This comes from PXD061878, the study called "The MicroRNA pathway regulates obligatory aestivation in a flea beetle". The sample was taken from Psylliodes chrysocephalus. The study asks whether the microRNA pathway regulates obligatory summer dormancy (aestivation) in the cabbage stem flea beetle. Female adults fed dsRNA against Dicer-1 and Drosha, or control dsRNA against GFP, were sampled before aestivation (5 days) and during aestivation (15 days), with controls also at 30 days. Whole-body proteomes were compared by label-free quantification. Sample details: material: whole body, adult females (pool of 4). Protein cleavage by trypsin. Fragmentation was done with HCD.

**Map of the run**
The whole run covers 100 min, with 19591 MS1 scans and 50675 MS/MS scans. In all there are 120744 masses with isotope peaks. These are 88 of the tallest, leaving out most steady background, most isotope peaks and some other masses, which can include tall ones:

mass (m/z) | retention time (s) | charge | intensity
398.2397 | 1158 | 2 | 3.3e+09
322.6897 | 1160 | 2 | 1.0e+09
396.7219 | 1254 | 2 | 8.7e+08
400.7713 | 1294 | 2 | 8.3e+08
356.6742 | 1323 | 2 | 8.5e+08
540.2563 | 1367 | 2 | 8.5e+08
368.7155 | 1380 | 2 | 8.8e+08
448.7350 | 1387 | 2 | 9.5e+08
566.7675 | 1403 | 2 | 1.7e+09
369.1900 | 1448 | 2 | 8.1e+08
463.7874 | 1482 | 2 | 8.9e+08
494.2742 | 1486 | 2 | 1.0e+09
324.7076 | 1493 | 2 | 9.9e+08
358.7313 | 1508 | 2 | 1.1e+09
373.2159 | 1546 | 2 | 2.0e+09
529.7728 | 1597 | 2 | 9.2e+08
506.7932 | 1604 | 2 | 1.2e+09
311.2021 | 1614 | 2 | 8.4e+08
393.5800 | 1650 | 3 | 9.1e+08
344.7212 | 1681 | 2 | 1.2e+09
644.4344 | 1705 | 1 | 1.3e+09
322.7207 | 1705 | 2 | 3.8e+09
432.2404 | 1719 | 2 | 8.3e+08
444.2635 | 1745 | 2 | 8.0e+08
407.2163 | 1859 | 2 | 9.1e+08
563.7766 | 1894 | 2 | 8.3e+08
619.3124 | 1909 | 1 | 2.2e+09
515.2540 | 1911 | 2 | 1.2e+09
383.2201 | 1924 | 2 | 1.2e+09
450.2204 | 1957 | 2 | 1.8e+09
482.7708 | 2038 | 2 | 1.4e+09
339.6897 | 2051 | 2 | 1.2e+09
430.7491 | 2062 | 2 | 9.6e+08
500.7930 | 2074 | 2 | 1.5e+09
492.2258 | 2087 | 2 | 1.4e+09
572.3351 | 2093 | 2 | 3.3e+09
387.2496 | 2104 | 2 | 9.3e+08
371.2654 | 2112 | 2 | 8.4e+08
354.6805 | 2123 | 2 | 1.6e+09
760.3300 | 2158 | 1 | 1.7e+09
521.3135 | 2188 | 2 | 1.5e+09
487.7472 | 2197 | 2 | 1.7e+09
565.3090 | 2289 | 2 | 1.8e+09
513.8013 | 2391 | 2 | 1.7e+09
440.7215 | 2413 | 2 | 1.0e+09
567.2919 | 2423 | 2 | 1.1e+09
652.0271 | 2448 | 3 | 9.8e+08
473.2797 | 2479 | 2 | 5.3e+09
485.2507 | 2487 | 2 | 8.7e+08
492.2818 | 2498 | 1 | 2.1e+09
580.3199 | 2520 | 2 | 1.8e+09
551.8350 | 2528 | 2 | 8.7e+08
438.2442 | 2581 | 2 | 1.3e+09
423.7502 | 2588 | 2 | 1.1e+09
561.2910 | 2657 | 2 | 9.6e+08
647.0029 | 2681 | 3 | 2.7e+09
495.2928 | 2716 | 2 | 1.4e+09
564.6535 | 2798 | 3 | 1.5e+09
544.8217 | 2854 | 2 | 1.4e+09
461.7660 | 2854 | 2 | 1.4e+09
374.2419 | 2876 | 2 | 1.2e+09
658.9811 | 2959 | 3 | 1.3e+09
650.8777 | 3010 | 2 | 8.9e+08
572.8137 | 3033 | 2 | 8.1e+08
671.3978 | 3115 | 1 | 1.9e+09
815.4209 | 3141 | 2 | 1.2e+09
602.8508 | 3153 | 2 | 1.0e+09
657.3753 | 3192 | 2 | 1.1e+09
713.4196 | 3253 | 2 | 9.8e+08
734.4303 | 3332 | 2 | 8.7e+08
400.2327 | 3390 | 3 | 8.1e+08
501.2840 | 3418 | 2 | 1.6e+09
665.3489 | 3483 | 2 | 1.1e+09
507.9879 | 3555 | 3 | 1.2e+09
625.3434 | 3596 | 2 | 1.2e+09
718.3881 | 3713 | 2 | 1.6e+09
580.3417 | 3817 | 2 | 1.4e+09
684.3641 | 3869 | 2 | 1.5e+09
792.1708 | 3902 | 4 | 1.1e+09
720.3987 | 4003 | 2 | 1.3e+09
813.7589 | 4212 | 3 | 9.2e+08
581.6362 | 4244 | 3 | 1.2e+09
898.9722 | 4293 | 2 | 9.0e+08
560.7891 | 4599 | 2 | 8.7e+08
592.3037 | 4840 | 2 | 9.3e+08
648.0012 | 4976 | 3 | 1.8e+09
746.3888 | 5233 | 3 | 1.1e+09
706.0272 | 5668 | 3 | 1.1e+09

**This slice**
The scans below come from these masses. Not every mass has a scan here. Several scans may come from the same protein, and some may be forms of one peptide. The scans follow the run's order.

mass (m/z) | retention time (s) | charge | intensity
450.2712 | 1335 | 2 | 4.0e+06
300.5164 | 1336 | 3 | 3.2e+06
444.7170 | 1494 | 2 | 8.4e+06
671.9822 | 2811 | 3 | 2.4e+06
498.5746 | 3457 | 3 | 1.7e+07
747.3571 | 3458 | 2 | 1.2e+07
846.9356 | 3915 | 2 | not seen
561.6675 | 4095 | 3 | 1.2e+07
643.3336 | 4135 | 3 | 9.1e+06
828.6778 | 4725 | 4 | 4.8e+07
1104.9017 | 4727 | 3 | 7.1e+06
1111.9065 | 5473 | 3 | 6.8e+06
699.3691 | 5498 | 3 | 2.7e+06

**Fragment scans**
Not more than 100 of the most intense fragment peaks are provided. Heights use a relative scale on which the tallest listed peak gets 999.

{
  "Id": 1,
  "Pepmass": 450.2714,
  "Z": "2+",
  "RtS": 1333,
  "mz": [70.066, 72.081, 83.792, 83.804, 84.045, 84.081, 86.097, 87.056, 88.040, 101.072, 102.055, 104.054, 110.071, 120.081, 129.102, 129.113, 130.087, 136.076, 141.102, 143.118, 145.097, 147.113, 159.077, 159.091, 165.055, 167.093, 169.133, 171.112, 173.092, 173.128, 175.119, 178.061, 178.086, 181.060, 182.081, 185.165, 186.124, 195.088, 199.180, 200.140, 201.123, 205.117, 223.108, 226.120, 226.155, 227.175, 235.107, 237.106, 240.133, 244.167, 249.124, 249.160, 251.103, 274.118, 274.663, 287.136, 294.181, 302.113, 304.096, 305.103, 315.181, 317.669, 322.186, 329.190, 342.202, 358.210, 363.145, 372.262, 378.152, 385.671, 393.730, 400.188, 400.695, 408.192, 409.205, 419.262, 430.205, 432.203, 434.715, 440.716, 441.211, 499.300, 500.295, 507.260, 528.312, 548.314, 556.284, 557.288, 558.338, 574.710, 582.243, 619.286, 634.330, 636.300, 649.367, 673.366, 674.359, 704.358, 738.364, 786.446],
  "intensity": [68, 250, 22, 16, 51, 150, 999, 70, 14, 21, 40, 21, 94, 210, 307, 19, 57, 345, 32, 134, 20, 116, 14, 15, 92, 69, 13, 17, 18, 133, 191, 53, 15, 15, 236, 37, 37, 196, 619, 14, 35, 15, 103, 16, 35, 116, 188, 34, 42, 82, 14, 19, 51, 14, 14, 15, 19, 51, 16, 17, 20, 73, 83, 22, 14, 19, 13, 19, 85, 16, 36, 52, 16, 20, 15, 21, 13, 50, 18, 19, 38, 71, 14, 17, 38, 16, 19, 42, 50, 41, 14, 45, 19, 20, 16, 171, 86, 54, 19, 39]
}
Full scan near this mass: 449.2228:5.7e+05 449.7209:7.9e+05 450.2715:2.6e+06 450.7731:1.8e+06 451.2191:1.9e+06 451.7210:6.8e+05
Sequence: IIDWKPK
Assignment confidence: 99%
Other possibilities: none
Protein: Uncharacterized protein (PSYICH_LOCUS640, A0A9P0CCU9)
Fragment matches:
147.113: y1
244.167: y2
372.262: y3
558.338: y4
673.366: y5
786.446: y6
393.730: y6^2+
227.175: b2
342.202: b3
129.102: y1-H2O
130.087: y1-NH3
226.155: y2-H2O
199.180: a2
70.066: imm P
84.081: imm K-NH3
86.097: imm L/I
88.040: imm D
159.091: imm W

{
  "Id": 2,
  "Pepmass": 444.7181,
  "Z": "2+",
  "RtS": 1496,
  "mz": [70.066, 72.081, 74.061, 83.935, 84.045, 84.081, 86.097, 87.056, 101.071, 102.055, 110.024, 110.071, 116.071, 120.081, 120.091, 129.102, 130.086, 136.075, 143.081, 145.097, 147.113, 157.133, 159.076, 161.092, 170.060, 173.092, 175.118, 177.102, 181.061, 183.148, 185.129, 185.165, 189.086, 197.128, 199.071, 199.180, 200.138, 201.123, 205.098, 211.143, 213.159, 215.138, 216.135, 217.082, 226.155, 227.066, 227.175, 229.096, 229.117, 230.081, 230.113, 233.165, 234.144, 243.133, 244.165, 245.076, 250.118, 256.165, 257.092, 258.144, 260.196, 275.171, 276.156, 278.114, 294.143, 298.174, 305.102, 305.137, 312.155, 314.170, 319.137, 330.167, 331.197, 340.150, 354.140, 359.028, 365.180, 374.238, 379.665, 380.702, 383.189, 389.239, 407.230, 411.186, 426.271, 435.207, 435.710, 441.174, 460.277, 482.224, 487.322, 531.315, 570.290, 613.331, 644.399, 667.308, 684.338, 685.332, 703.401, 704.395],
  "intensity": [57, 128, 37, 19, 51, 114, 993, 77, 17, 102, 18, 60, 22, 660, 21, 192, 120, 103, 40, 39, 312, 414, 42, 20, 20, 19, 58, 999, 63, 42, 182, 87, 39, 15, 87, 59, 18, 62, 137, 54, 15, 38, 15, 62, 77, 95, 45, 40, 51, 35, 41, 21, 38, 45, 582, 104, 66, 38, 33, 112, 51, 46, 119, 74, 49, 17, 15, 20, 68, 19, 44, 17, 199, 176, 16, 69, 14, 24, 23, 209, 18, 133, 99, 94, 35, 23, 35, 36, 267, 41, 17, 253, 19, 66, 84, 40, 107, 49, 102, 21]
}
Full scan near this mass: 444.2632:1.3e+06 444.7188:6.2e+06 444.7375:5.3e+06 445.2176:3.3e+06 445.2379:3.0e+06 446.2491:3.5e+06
Sequence: GFNYYPK
Assignment confidence: 98%
Other possibilities: none
Protein: Uncharacterized protein (PSYICH_LOCUS640, A0A9P0CCU9)
Fragment matches:
147.113: y1
244.165: y2
407.230: y3
570.290: y4
684.338: y5
205.098: b2
319.137: b3
129.102: y1-H2O
130.086: y1-NH3
226.155: y2-H2O
667.308: y5-NH3
177.102: a2
435.710: prec-H2O^2+
441.174: internal-NYY
70.066: imm P
84.081: imm K-NH3
87.056: imm N
120.081: imm F
136.075: imm Y
Probable co-eluting peptide: EDLAALEK [z=2] - b2 245.076, y2 276.156, y3 389.239, y4 460.277, y5 531.315, y6 644.399

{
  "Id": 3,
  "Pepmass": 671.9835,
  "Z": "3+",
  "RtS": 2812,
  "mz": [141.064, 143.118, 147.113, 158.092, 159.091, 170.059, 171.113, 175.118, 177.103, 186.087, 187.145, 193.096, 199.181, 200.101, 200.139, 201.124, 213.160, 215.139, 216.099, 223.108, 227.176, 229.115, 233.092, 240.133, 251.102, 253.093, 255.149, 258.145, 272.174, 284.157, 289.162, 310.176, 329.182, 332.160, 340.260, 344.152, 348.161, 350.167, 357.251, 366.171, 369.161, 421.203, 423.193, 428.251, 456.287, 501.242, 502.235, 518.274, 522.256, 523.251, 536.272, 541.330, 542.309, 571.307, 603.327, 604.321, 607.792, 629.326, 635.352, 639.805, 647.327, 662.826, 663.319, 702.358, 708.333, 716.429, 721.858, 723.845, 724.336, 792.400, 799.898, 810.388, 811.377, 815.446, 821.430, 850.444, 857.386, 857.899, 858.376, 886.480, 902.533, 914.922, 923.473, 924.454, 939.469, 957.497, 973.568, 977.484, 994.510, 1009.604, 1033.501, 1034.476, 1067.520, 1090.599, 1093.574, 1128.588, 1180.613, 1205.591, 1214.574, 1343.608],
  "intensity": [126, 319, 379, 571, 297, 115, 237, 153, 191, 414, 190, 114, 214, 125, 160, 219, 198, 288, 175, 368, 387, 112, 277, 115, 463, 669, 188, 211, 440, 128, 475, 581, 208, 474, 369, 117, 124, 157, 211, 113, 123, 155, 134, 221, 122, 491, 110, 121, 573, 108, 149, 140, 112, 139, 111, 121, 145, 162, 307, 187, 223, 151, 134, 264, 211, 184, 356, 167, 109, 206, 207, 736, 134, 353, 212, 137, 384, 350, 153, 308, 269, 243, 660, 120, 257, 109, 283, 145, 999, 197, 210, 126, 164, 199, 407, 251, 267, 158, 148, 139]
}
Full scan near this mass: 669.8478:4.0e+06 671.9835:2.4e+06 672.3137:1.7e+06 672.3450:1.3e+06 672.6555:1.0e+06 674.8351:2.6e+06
Sequence: NADN[+0.9840]GVVEFQFYKPDNR
Assignment confidence: 90%
Other possibilities: none
Protein: Uncharacterized protein (PSYICH_LOCUS640, A0A9P0CCU9)
Fragment matches:
175.118: y1
289.162: y2
501.242: y4
629.326: y5
792.400: y6
939.469: y7
1067.520: y8
1214.574: y9
607.792: y9^2+
721.858: y11^2+
799.898: y13^2+
914.922: y15^2+
186.087: b2
663.319: y10-H2O^2+
158.092: a2

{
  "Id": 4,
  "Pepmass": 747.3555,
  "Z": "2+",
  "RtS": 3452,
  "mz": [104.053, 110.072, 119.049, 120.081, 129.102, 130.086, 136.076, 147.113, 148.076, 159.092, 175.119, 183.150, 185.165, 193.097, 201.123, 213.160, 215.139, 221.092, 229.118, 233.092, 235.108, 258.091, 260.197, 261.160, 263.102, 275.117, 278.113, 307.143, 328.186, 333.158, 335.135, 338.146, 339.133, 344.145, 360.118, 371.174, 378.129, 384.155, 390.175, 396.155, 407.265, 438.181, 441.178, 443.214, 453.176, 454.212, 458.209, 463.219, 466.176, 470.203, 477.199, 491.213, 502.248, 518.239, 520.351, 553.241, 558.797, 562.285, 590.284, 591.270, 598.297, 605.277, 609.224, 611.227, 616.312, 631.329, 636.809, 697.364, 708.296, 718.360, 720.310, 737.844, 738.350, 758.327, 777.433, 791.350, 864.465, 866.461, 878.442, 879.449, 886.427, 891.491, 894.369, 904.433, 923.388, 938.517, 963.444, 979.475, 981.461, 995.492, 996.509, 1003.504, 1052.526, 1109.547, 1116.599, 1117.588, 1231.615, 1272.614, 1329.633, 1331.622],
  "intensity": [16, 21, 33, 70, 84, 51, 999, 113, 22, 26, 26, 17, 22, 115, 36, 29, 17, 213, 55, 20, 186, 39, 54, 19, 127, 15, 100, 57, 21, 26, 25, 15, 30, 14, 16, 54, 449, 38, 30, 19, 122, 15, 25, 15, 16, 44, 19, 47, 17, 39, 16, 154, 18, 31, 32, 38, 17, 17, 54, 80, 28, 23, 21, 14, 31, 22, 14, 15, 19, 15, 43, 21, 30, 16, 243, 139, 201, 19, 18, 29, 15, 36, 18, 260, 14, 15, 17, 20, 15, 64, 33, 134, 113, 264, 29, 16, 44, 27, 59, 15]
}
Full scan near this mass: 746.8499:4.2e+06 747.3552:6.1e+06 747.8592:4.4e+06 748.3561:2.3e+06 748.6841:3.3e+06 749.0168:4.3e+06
Sequence: YGYGGMSPC[+57.0215]IFLK picked at isotope +1
Assignment confidence: 99%
Other possibilities: none
Protein: Uncharacterized protein (PSYICH_LOCUS640, A0A9P0CCU9)
Fragment matches:
147.113: y1
260.197: y2
407.265: y3
520.351: y4
777.433: y6
864.465: y7
1052.526: y9
1109.547: y10
1272.614: y11
636.809: y11^2+
1329.633: y12
221.092: b2
384.155: b3
441.178: b4
129.102: y1-H2O
130.086: y1-NH3
611.227: b6-H2O
193.097: a2
737.844: prec-H2O^2+
258.091: internal-PC[+57.0215]
261.160: internal-IF
278.113: internal-GYG
335.135: internal-GYGG
371.174: internal-PC[+57.0215]I
458.209: internal-SPC[+57.0215]I
518.239: internal-PC[+57.0215]IF
631.329: internal-PC[+57.0215]IFL
104.053: imm M
120.081: imm F
136.076: imm Y
738.350: prec-H2O^2+ M+1

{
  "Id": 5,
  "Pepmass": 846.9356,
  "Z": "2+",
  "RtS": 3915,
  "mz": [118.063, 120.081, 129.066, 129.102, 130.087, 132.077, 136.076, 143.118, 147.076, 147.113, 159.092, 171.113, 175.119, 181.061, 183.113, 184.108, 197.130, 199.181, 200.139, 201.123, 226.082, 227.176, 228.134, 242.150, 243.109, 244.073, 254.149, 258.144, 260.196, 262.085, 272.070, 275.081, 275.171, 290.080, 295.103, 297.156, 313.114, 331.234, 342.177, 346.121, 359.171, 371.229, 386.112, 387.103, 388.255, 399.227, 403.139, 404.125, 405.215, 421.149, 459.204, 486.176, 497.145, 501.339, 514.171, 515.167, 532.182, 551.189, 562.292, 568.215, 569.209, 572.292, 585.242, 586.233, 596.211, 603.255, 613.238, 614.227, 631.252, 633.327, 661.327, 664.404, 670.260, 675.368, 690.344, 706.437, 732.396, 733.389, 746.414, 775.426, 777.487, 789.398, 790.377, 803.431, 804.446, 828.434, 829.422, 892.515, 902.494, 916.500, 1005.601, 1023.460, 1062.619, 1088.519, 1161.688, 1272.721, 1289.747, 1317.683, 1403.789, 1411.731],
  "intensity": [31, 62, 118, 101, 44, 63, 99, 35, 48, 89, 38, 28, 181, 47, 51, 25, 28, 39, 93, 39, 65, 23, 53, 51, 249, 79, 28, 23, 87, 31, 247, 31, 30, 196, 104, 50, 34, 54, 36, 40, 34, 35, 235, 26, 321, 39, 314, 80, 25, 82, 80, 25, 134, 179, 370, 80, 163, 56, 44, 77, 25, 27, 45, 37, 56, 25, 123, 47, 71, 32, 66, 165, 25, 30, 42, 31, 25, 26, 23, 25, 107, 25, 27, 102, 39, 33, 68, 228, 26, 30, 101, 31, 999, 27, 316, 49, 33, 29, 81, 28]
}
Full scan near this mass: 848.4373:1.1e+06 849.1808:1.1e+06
Sequence: EC[+57.0215]NQVGLDIYLGAIK
Assignment confidence: 99%
Other possibilities: none
Protein: Glutathione S-transferase (PSYICH_LOCUS3508, A0A9P0CEJ0)
Fragment matches:
147.113: y1
260.196: y2
331.234: y3
388.255: y4
501.339: y5
664.404: y6
777.487: y7
892.515: y8
1005.601: y9
1062.619: y10
1161.688: y11
1289.747: y12
1403.789: y13
290.080: b2
404.125: b3
532.182: b4
631.252: b5
129.102: y1-H2O
130.087: y1-NH3
371.229: y4-NH3
1272.721: y12-NH3
272.070: b2-H2O
386.112: b3-H2O
514.171: b4-H2O
613.238: b5-H2O
614.227: b5-NH3
670.260: b6-H2O
262.085: a2
603.255: a5
129.066: internal-GA
143.118: internal-GL-CO
171.113: internal-GL
200.139: internal-QV-CO
228.134: internal-QV
242.150: internal-LGA
243.109: internal-NQ
275.081: internal-C[+57.0215]N
342.177: internal-NQV
399.227: internal-GLDI
403.139: internal-C[+57.0215]NQ
405.215: internal-YLGA
136.076: imm Y

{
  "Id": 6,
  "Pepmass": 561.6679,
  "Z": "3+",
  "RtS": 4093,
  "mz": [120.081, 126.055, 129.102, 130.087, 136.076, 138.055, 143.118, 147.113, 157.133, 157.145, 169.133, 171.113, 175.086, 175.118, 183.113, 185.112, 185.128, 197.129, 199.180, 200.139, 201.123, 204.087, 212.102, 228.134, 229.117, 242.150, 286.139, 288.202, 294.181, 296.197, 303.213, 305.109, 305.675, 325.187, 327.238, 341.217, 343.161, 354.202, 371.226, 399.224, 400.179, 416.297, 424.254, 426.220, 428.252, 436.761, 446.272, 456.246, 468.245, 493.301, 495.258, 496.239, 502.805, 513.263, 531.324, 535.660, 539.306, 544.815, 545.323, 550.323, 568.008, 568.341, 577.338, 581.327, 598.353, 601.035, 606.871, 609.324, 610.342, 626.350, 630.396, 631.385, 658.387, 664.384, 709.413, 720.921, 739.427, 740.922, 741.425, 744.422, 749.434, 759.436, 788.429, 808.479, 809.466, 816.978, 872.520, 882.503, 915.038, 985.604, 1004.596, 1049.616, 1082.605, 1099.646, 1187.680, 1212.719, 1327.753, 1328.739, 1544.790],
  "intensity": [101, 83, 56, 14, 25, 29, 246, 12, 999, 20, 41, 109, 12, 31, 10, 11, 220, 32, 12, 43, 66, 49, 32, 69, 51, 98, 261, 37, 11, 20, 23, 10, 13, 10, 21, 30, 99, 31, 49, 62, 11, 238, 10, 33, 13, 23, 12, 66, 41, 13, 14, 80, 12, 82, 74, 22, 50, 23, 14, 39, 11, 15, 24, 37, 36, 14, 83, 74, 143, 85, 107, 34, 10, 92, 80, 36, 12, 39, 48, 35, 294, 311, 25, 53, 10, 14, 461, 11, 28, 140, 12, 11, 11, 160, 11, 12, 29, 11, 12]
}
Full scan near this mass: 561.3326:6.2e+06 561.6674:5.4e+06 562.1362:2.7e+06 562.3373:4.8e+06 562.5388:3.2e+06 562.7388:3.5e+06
Sequence: AIGLDLNIIEVDLRK picked at isotope +1
Assignment confidence: 99%
Other possibilities: none
Protein: Glutathione S-transferase (PSYICH_LOCUS3508, A0A9P0CEJ0)
Fragment matches:
147.113: y1
303.213: y2
416.297: y3
531.324: y4
630.396: y5
759.436: y6
872.520: y7
436.761: y7^2+
985.604: y8
493.301: y8^2+
1099.646: y9
550.323: y9^2+
1212.719: y10
606.871: y10^2+
1327.753: y11
664.384: y11^2+
720.921: y12^2+
749.434: y13^2+
185.128: b2
242.150: b3
129.102: y1-H2O
130.087: y1-NH3
200.139: y3-NH3^2+
741.425: y6-H2O
428.252: y7-NH3^2+
1082.605: y9-NH3
598.353: y10-NH3^2+
740.922: y13-NH3^2+
157.133: a2
143.118: internal-IG-CO
171.113: internal-IG
201.123: internal-LD-CO
228.134: internal-LN
229.117: internal-LD
286.139: internal-GLD
341.217: internal-LNI
343.161: internal-DLN
399.224: internal-IGLD
456.246: internal-LDLN

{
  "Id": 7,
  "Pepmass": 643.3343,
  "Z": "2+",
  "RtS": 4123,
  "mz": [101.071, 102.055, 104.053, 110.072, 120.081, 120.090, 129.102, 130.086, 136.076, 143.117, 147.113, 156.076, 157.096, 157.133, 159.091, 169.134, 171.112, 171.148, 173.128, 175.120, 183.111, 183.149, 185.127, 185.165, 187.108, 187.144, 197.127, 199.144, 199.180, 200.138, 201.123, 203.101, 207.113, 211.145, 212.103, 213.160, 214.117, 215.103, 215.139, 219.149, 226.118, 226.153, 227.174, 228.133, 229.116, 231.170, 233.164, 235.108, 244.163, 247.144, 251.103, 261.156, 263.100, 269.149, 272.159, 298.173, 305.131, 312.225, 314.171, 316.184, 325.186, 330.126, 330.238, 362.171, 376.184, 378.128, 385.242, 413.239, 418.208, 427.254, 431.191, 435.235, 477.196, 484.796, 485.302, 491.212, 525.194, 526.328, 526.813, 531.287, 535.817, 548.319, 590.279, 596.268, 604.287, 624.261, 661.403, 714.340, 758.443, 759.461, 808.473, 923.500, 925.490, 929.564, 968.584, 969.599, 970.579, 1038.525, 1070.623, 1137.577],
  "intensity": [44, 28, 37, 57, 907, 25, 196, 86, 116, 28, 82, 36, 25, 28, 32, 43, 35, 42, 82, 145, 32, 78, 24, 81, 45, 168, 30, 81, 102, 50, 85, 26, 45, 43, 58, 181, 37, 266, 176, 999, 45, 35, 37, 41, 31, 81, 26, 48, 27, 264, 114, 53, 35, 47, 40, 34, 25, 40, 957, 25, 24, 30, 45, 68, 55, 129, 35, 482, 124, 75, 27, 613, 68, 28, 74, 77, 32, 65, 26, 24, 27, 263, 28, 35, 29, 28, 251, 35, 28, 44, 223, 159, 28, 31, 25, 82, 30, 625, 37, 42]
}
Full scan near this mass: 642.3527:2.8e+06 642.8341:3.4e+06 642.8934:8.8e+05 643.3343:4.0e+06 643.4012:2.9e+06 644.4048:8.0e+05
Sequence: FVDDFLIPYR picked at isotope +1
Assignment confidence: 99%
Other possibilities: none
Protein: Uncharacterized protein (PSYICH_LOCUS640, A0A9P0CCU9)
Fragment matches:
175.120: y1
435.235: y3
548.319: y4
661.403: y5
808.473: y6
923.500: y7
1038.525: y8
247.144: b2
362.171: b3
477.196: b4
624.261: b5
418.208: y3-NH3
219.149: a2
596.268: a5
183.149: internal-IP-CO
187.108: internal-VD-CO
199.180: internal-LI-CO
211.145: internal-IP
215.103: internal-VD
227.174: internal-LI
376.184: internal-DFL
378.128: internal-DDF
491.212: internal-DDFL
120.081: imm F
136.076: imm Y

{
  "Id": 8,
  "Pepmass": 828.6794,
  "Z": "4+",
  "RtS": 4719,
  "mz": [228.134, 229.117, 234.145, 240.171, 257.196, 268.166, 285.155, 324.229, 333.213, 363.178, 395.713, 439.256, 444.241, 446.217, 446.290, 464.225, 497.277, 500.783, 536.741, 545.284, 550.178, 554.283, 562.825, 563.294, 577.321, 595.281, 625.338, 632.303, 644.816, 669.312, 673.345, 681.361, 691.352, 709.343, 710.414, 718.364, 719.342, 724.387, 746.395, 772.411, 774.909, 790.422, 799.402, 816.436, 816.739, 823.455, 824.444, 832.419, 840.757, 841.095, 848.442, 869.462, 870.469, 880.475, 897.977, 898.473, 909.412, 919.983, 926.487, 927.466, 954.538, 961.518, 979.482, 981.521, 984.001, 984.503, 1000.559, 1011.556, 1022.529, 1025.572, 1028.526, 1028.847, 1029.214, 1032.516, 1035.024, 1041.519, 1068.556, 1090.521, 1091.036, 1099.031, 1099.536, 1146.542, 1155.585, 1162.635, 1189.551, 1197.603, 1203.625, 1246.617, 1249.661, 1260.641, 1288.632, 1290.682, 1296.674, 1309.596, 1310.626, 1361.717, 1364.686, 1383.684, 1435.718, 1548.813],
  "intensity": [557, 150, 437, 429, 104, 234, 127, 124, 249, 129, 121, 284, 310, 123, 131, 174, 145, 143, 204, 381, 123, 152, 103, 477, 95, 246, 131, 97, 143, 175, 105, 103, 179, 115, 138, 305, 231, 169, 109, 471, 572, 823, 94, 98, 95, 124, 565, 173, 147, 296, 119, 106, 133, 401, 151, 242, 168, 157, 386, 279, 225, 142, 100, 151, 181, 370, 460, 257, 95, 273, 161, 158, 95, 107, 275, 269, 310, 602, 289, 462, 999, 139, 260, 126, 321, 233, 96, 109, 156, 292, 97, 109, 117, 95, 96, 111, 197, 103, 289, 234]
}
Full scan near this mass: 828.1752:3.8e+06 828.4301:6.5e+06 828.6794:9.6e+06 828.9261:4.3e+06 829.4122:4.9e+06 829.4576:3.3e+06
Sequence: LNPQHTVPLLDDDGFVLADSHAIMTYLVSK picked at isotope +2
Assignment confidence: 99%
Other possibilities: none
Protein: Glutathione S-transferase (PSYICH_LOCUS3508, A0A9P0CEJ0)
Fragment matches:
234.145: y2
333.213: y3
710.414: y6
954.538: y8
1025.572: y9
1162.635: y10
1249.661: y11
625.338: y11^2+
1364.686: y12
1435.718: y13
718.364: y13^2+
1548.813: y14
774.909: y14^2+
824.444: y15^2+
897.977: y16^2+
926.487: y17^2+
984.001: y18^2+
1041.519: y19^2+
1099.031: y20^2+
1260.641: y23^2+
840.757: y23^3+
228.134: b2
691.352: b6
790.422: b7
395.713: b7^2+
444.241: b8^2+
1000.559: b9
500.783: b9^2+
1032.516: y19-H2O^2+
1090.521: y20-NH3^2+
673.345: b6-H2O
772.411: b7-H2O
869.462: b8-H2O
229.117: internal-LD
324.229: internal-PLL
363.178: internal-PQH
439.256: internal-PLLD
464.225: internal-PQHT
554.283: internal-PLLDD
563.294: internal-PQHTV
669.312: internal-PLLDDD
841.095: y23^3+ M+1
870.469: b8-H2O M+1
898.473: y16^2+ M+1
984.503: y18^2+ M+1
1099.536: y20^2+ M+1

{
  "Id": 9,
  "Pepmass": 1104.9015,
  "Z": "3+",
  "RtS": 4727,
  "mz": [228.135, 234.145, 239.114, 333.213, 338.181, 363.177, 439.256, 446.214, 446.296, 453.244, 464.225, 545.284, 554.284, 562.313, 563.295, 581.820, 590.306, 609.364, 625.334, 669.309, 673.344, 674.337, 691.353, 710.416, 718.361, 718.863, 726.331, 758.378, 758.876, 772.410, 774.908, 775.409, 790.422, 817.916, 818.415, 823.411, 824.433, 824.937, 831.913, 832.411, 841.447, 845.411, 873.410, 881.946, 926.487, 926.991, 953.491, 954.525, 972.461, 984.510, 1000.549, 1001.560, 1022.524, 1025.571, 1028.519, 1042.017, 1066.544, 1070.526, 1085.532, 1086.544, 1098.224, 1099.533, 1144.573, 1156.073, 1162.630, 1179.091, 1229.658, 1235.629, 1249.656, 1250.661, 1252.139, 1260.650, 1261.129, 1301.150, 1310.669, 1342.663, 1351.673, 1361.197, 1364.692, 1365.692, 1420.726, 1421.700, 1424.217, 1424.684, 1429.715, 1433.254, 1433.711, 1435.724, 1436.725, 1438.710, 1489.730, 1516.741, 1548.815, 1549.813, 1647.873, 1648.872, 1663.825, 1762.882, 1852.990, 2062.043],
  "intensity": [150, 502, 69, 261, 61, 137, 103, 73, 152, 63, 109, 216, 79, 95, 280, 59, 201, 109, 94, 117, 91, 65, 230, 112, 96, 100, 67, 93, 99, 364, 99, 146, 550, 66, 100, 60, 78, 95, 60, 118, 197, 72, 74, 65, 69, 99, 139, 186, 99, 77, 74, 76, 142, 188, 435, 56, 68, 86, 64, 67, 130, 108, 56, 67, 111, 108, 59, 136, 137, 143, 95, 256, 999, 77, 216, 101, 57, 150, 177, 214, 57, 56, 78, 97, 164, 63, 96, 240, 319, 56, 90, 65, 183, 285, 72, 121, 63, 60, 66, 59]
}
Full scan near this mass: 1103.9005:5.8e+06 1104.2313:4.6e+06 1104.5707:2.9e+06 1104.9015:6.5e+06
Sequence: LNPQHTVPLLDDDGFVLADSHAIMTYLVSK picked at isotope +3
Assignment confidence: 99%
Other possibilities: none
Protein: Glutathione S-transferase (PSYICH_LOCUS3508, A0A9P0CEJ0)
Fragment matches:
234.145: y2
333.213: y3
446.296: y4
609.364: y5
710.416: y6
841.447: y7
954.525: y8
1025.571: y9
1162.630: y10
581.820: y10^2+
1249.656: y11
625.334: y11^2+
1364.692: y12
1435.724: y13
718.361: y13^2+
1548.815: y14
774.908: y14^2+
1647.873: y15
824.433: y15^2+
926.487: y17^2+
1260.650: y23^2+
228.135: b2
453.244: b4
590.306: b5
691.353: b6
790.422: b7
1000.549: b9
758.378: b14^2+
831.913: b15^2+
1252.139: y23-NH3^2+
1301.150: y24-H2O^2+
1351.673: y25-H2O^2+
1420.726: y26-NH3^2+
673.344: b6-H2O
772.410: b7-H2O
1342.663: b25-NH3^2+
562.313: a5
1098.224: prec-NH3^3+
239.114: internal-HT
338.181: internal-HTV
363.177: internal-PQH
439.256: internal-PLLD
464.225: internal-PQHT
554.284: internal-PLLDD
563.295: internal-PQHTV
669.309: internal-PLLDDD
718.863: y13^2+ M+1
758.876: b14^2+ M+1
775.409: y14^2+ M+1
824.937: y15^2+ M+1
832.411: b15^2+ M+1
926.991: y17^2+ M+1
1001.560: b9 M+1
1250.661: y11 M+1
1365.692: y12 M+1
1436.725: y13 M+1
1549.813: y14 M+1
1648.872: y15 M+1

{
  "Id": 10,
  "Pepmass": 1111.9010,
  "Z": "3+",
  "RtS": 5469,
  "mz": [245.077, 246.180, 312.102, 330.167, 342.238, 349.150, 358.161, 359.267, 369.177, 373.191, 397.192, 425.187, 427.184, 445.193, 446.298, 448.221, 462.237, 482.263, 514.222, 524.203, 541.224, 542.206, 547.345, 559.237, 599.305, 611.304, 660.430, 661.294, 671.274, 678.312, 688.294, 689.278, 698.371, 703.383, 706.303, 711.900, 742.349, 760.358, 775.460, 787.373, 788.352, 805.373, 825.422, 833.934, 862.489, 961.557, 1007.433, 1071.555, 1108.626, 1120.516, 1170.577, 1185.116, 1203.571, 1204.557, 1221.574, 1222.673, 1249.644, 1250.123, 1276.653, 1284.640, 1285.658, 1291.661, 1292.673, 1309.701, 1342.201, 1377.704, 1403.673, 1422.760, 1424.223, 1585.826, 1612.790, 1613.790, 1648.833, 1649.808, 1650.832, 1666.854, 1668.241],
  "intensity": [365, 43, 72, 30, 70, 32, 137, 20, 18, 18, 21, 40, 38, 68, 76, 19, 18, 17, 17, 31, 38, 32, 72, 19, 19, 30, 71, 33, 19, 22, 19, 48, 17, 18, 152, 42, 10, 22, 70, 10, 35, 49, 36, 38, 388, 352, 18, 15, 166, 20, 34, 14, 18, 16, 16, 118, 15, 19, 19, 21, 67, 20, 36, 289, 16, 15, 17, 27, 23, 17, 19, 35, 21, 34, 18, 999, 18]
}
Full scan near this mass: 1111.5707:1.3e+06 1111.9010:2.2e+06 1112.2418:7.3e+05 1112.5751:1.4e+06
Sequence: no reliable match

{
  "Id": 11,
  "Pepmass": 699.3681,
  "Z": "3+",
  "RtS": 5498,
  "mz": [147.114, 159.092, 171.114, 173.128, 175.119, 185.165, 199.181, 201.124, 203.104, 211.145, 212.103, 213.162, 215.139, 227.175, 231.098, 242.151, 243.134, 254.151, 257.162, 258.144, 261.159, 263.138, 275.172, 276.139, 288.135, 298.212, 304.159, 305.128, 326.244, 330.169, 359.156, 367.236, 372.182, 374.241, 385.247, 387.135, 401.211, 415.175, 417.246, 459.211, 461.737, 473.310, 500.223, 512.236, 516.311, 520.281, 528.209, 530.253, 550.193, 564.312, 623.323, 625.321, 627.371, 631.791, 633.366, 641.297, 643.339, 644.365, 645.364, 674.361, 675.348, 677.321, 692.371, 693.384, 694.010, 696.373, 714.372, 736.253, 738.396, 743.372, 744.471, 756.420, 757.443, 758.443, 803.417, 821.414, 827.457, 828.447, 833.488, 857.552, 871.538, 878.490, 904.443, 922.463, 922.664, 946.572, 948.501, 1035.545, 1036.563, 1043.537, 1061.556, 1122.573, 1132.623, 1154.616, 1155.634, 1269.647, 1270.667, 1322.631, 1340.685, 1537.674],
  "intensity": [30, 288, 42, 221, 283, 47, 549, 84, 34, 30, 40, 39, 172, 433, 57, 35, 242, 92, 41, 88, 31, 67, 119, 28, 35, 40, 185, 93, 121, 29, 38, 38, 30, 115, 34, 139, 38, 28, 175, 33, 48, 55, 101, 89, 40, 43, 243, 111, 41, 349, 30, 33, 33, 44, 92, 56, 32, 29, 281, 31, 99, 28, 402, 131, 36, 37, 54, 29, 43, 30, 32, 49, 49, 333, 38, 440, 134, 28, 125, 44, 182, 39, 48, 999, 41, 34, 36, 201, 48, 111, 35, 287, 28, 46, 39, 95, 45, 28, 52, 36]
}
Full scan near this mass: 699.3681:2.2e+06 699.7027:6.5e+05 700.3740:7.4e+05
Sequence: LLASLEEAFSITEQFLER
Assignment confidence: 99%
Other possibilities: none
Protein: Glutathione S-transferase (PSYICH_LOCUS3508, A0A9P0CEJ0)
Fragment matches:
175.119: y1
304.159: y2
417.246: y3
564.312: y4
692.371: y5
821.414: y6
922.463: y7
461.737: y7^2+
1035.545: y8
1122.573: y9
1269.647: y10
1340.685: y11
227.175: b2
298.212: b3
385.247: b4
627.371: b6
756.420: b7
827.457: b8
1061.556: b10
674.361: y5-H2O
675.348: y5-NH3
904.443: y7-H2O
367.236: b4-H2O
738.396: b7-H2O
1043.537: b10-H2O
199.181: a2
173.128: internal-SL-CO
201.124: internal-SL
203.104: internal-TE-CO
215.139: internal-IT
231.098: internal-TE
243.134: internal-LE
261.159: internal-FL
330.169: internal-SLE
359.156: internal-TEQ
459.211: internal-SLEE

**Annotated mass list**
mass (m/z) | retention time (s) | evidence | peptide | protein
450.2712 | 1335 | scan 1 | IIDWKPK | Uncharacterized protein (A0A9P0CCU9)
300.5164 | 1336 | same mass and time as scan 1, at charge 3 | IIDWKPK | Uncharacterized protein (A0A9P0CCU9)
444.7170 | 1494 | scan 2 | GFNYYPK | Uncharacterized protein (A0A9P0CCU9)
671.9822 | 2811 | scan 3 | NADN[+0.9840]GVVEFQFYKPDNR | Uncharacterized protein (A0A9P0CCU9)
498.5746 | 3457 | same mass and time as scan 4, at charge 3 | YGYGGMSPC[+57.0215]IFLK picked at isotope +1 | Uncharacterized protein (A0A9P0CCU9)
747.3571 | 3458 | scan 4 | YGYGGMSPC[+57.0215]IFLK picked at isotope +1 | Uncharacterized protein (A0A9P0CCU9)
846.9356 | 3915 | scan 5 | EC[+57.0215]NQVGLDIYLGAIK | Glutathione S-transferase (A0A9P0CEJ0)
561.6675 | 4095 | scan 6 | AIGLDLNIIEVDLRK picked at isotope +1 | Glutathione S-transferase (A0A9P0CEJ0)
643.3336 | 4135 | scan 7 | FVDDFLIPYR picked at isotope +1 | Uncharacterized protein (A0A9P0CCU9)
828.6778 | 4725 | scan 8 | LNPQHTVPLLDDDGFVLADSHAIMTYLVSK picked at isotope +2 | Glutathione S-transferase (A0A9P0CEJ0)
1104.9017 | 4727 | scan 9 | LNPQHTVPLLDDDGFVLADSHAIMTYLVSK picked at isotope +3 | Glutathione S-transferase (A0A9P0CEJ0)
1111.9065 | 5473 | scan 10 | unlabelled | -
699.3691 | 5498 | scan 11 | LLASLEEAFSITEQFLER | Glutathione S-transferase (A0A9P0CEJ0)

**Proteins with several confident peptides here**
- Scans 1, 2, 3, 4 and 7: 5 peptides of Uncharacterized protein (PSYICH_LOCUS640, A0A9P0CCU9). These scans cover residues 8-24, 130-139, 178-190, 194-200 and 247-253 of its 368 residues.
- Scans 5, 6, 8, 9 and 11: 4 peptides of Glutathione S-transferase (PSYICH_LOCUS3508, A0A9P0CEJ0). These scans cover residues 23-37, 48-77, 129-146 and 199-213 of its 218 residues.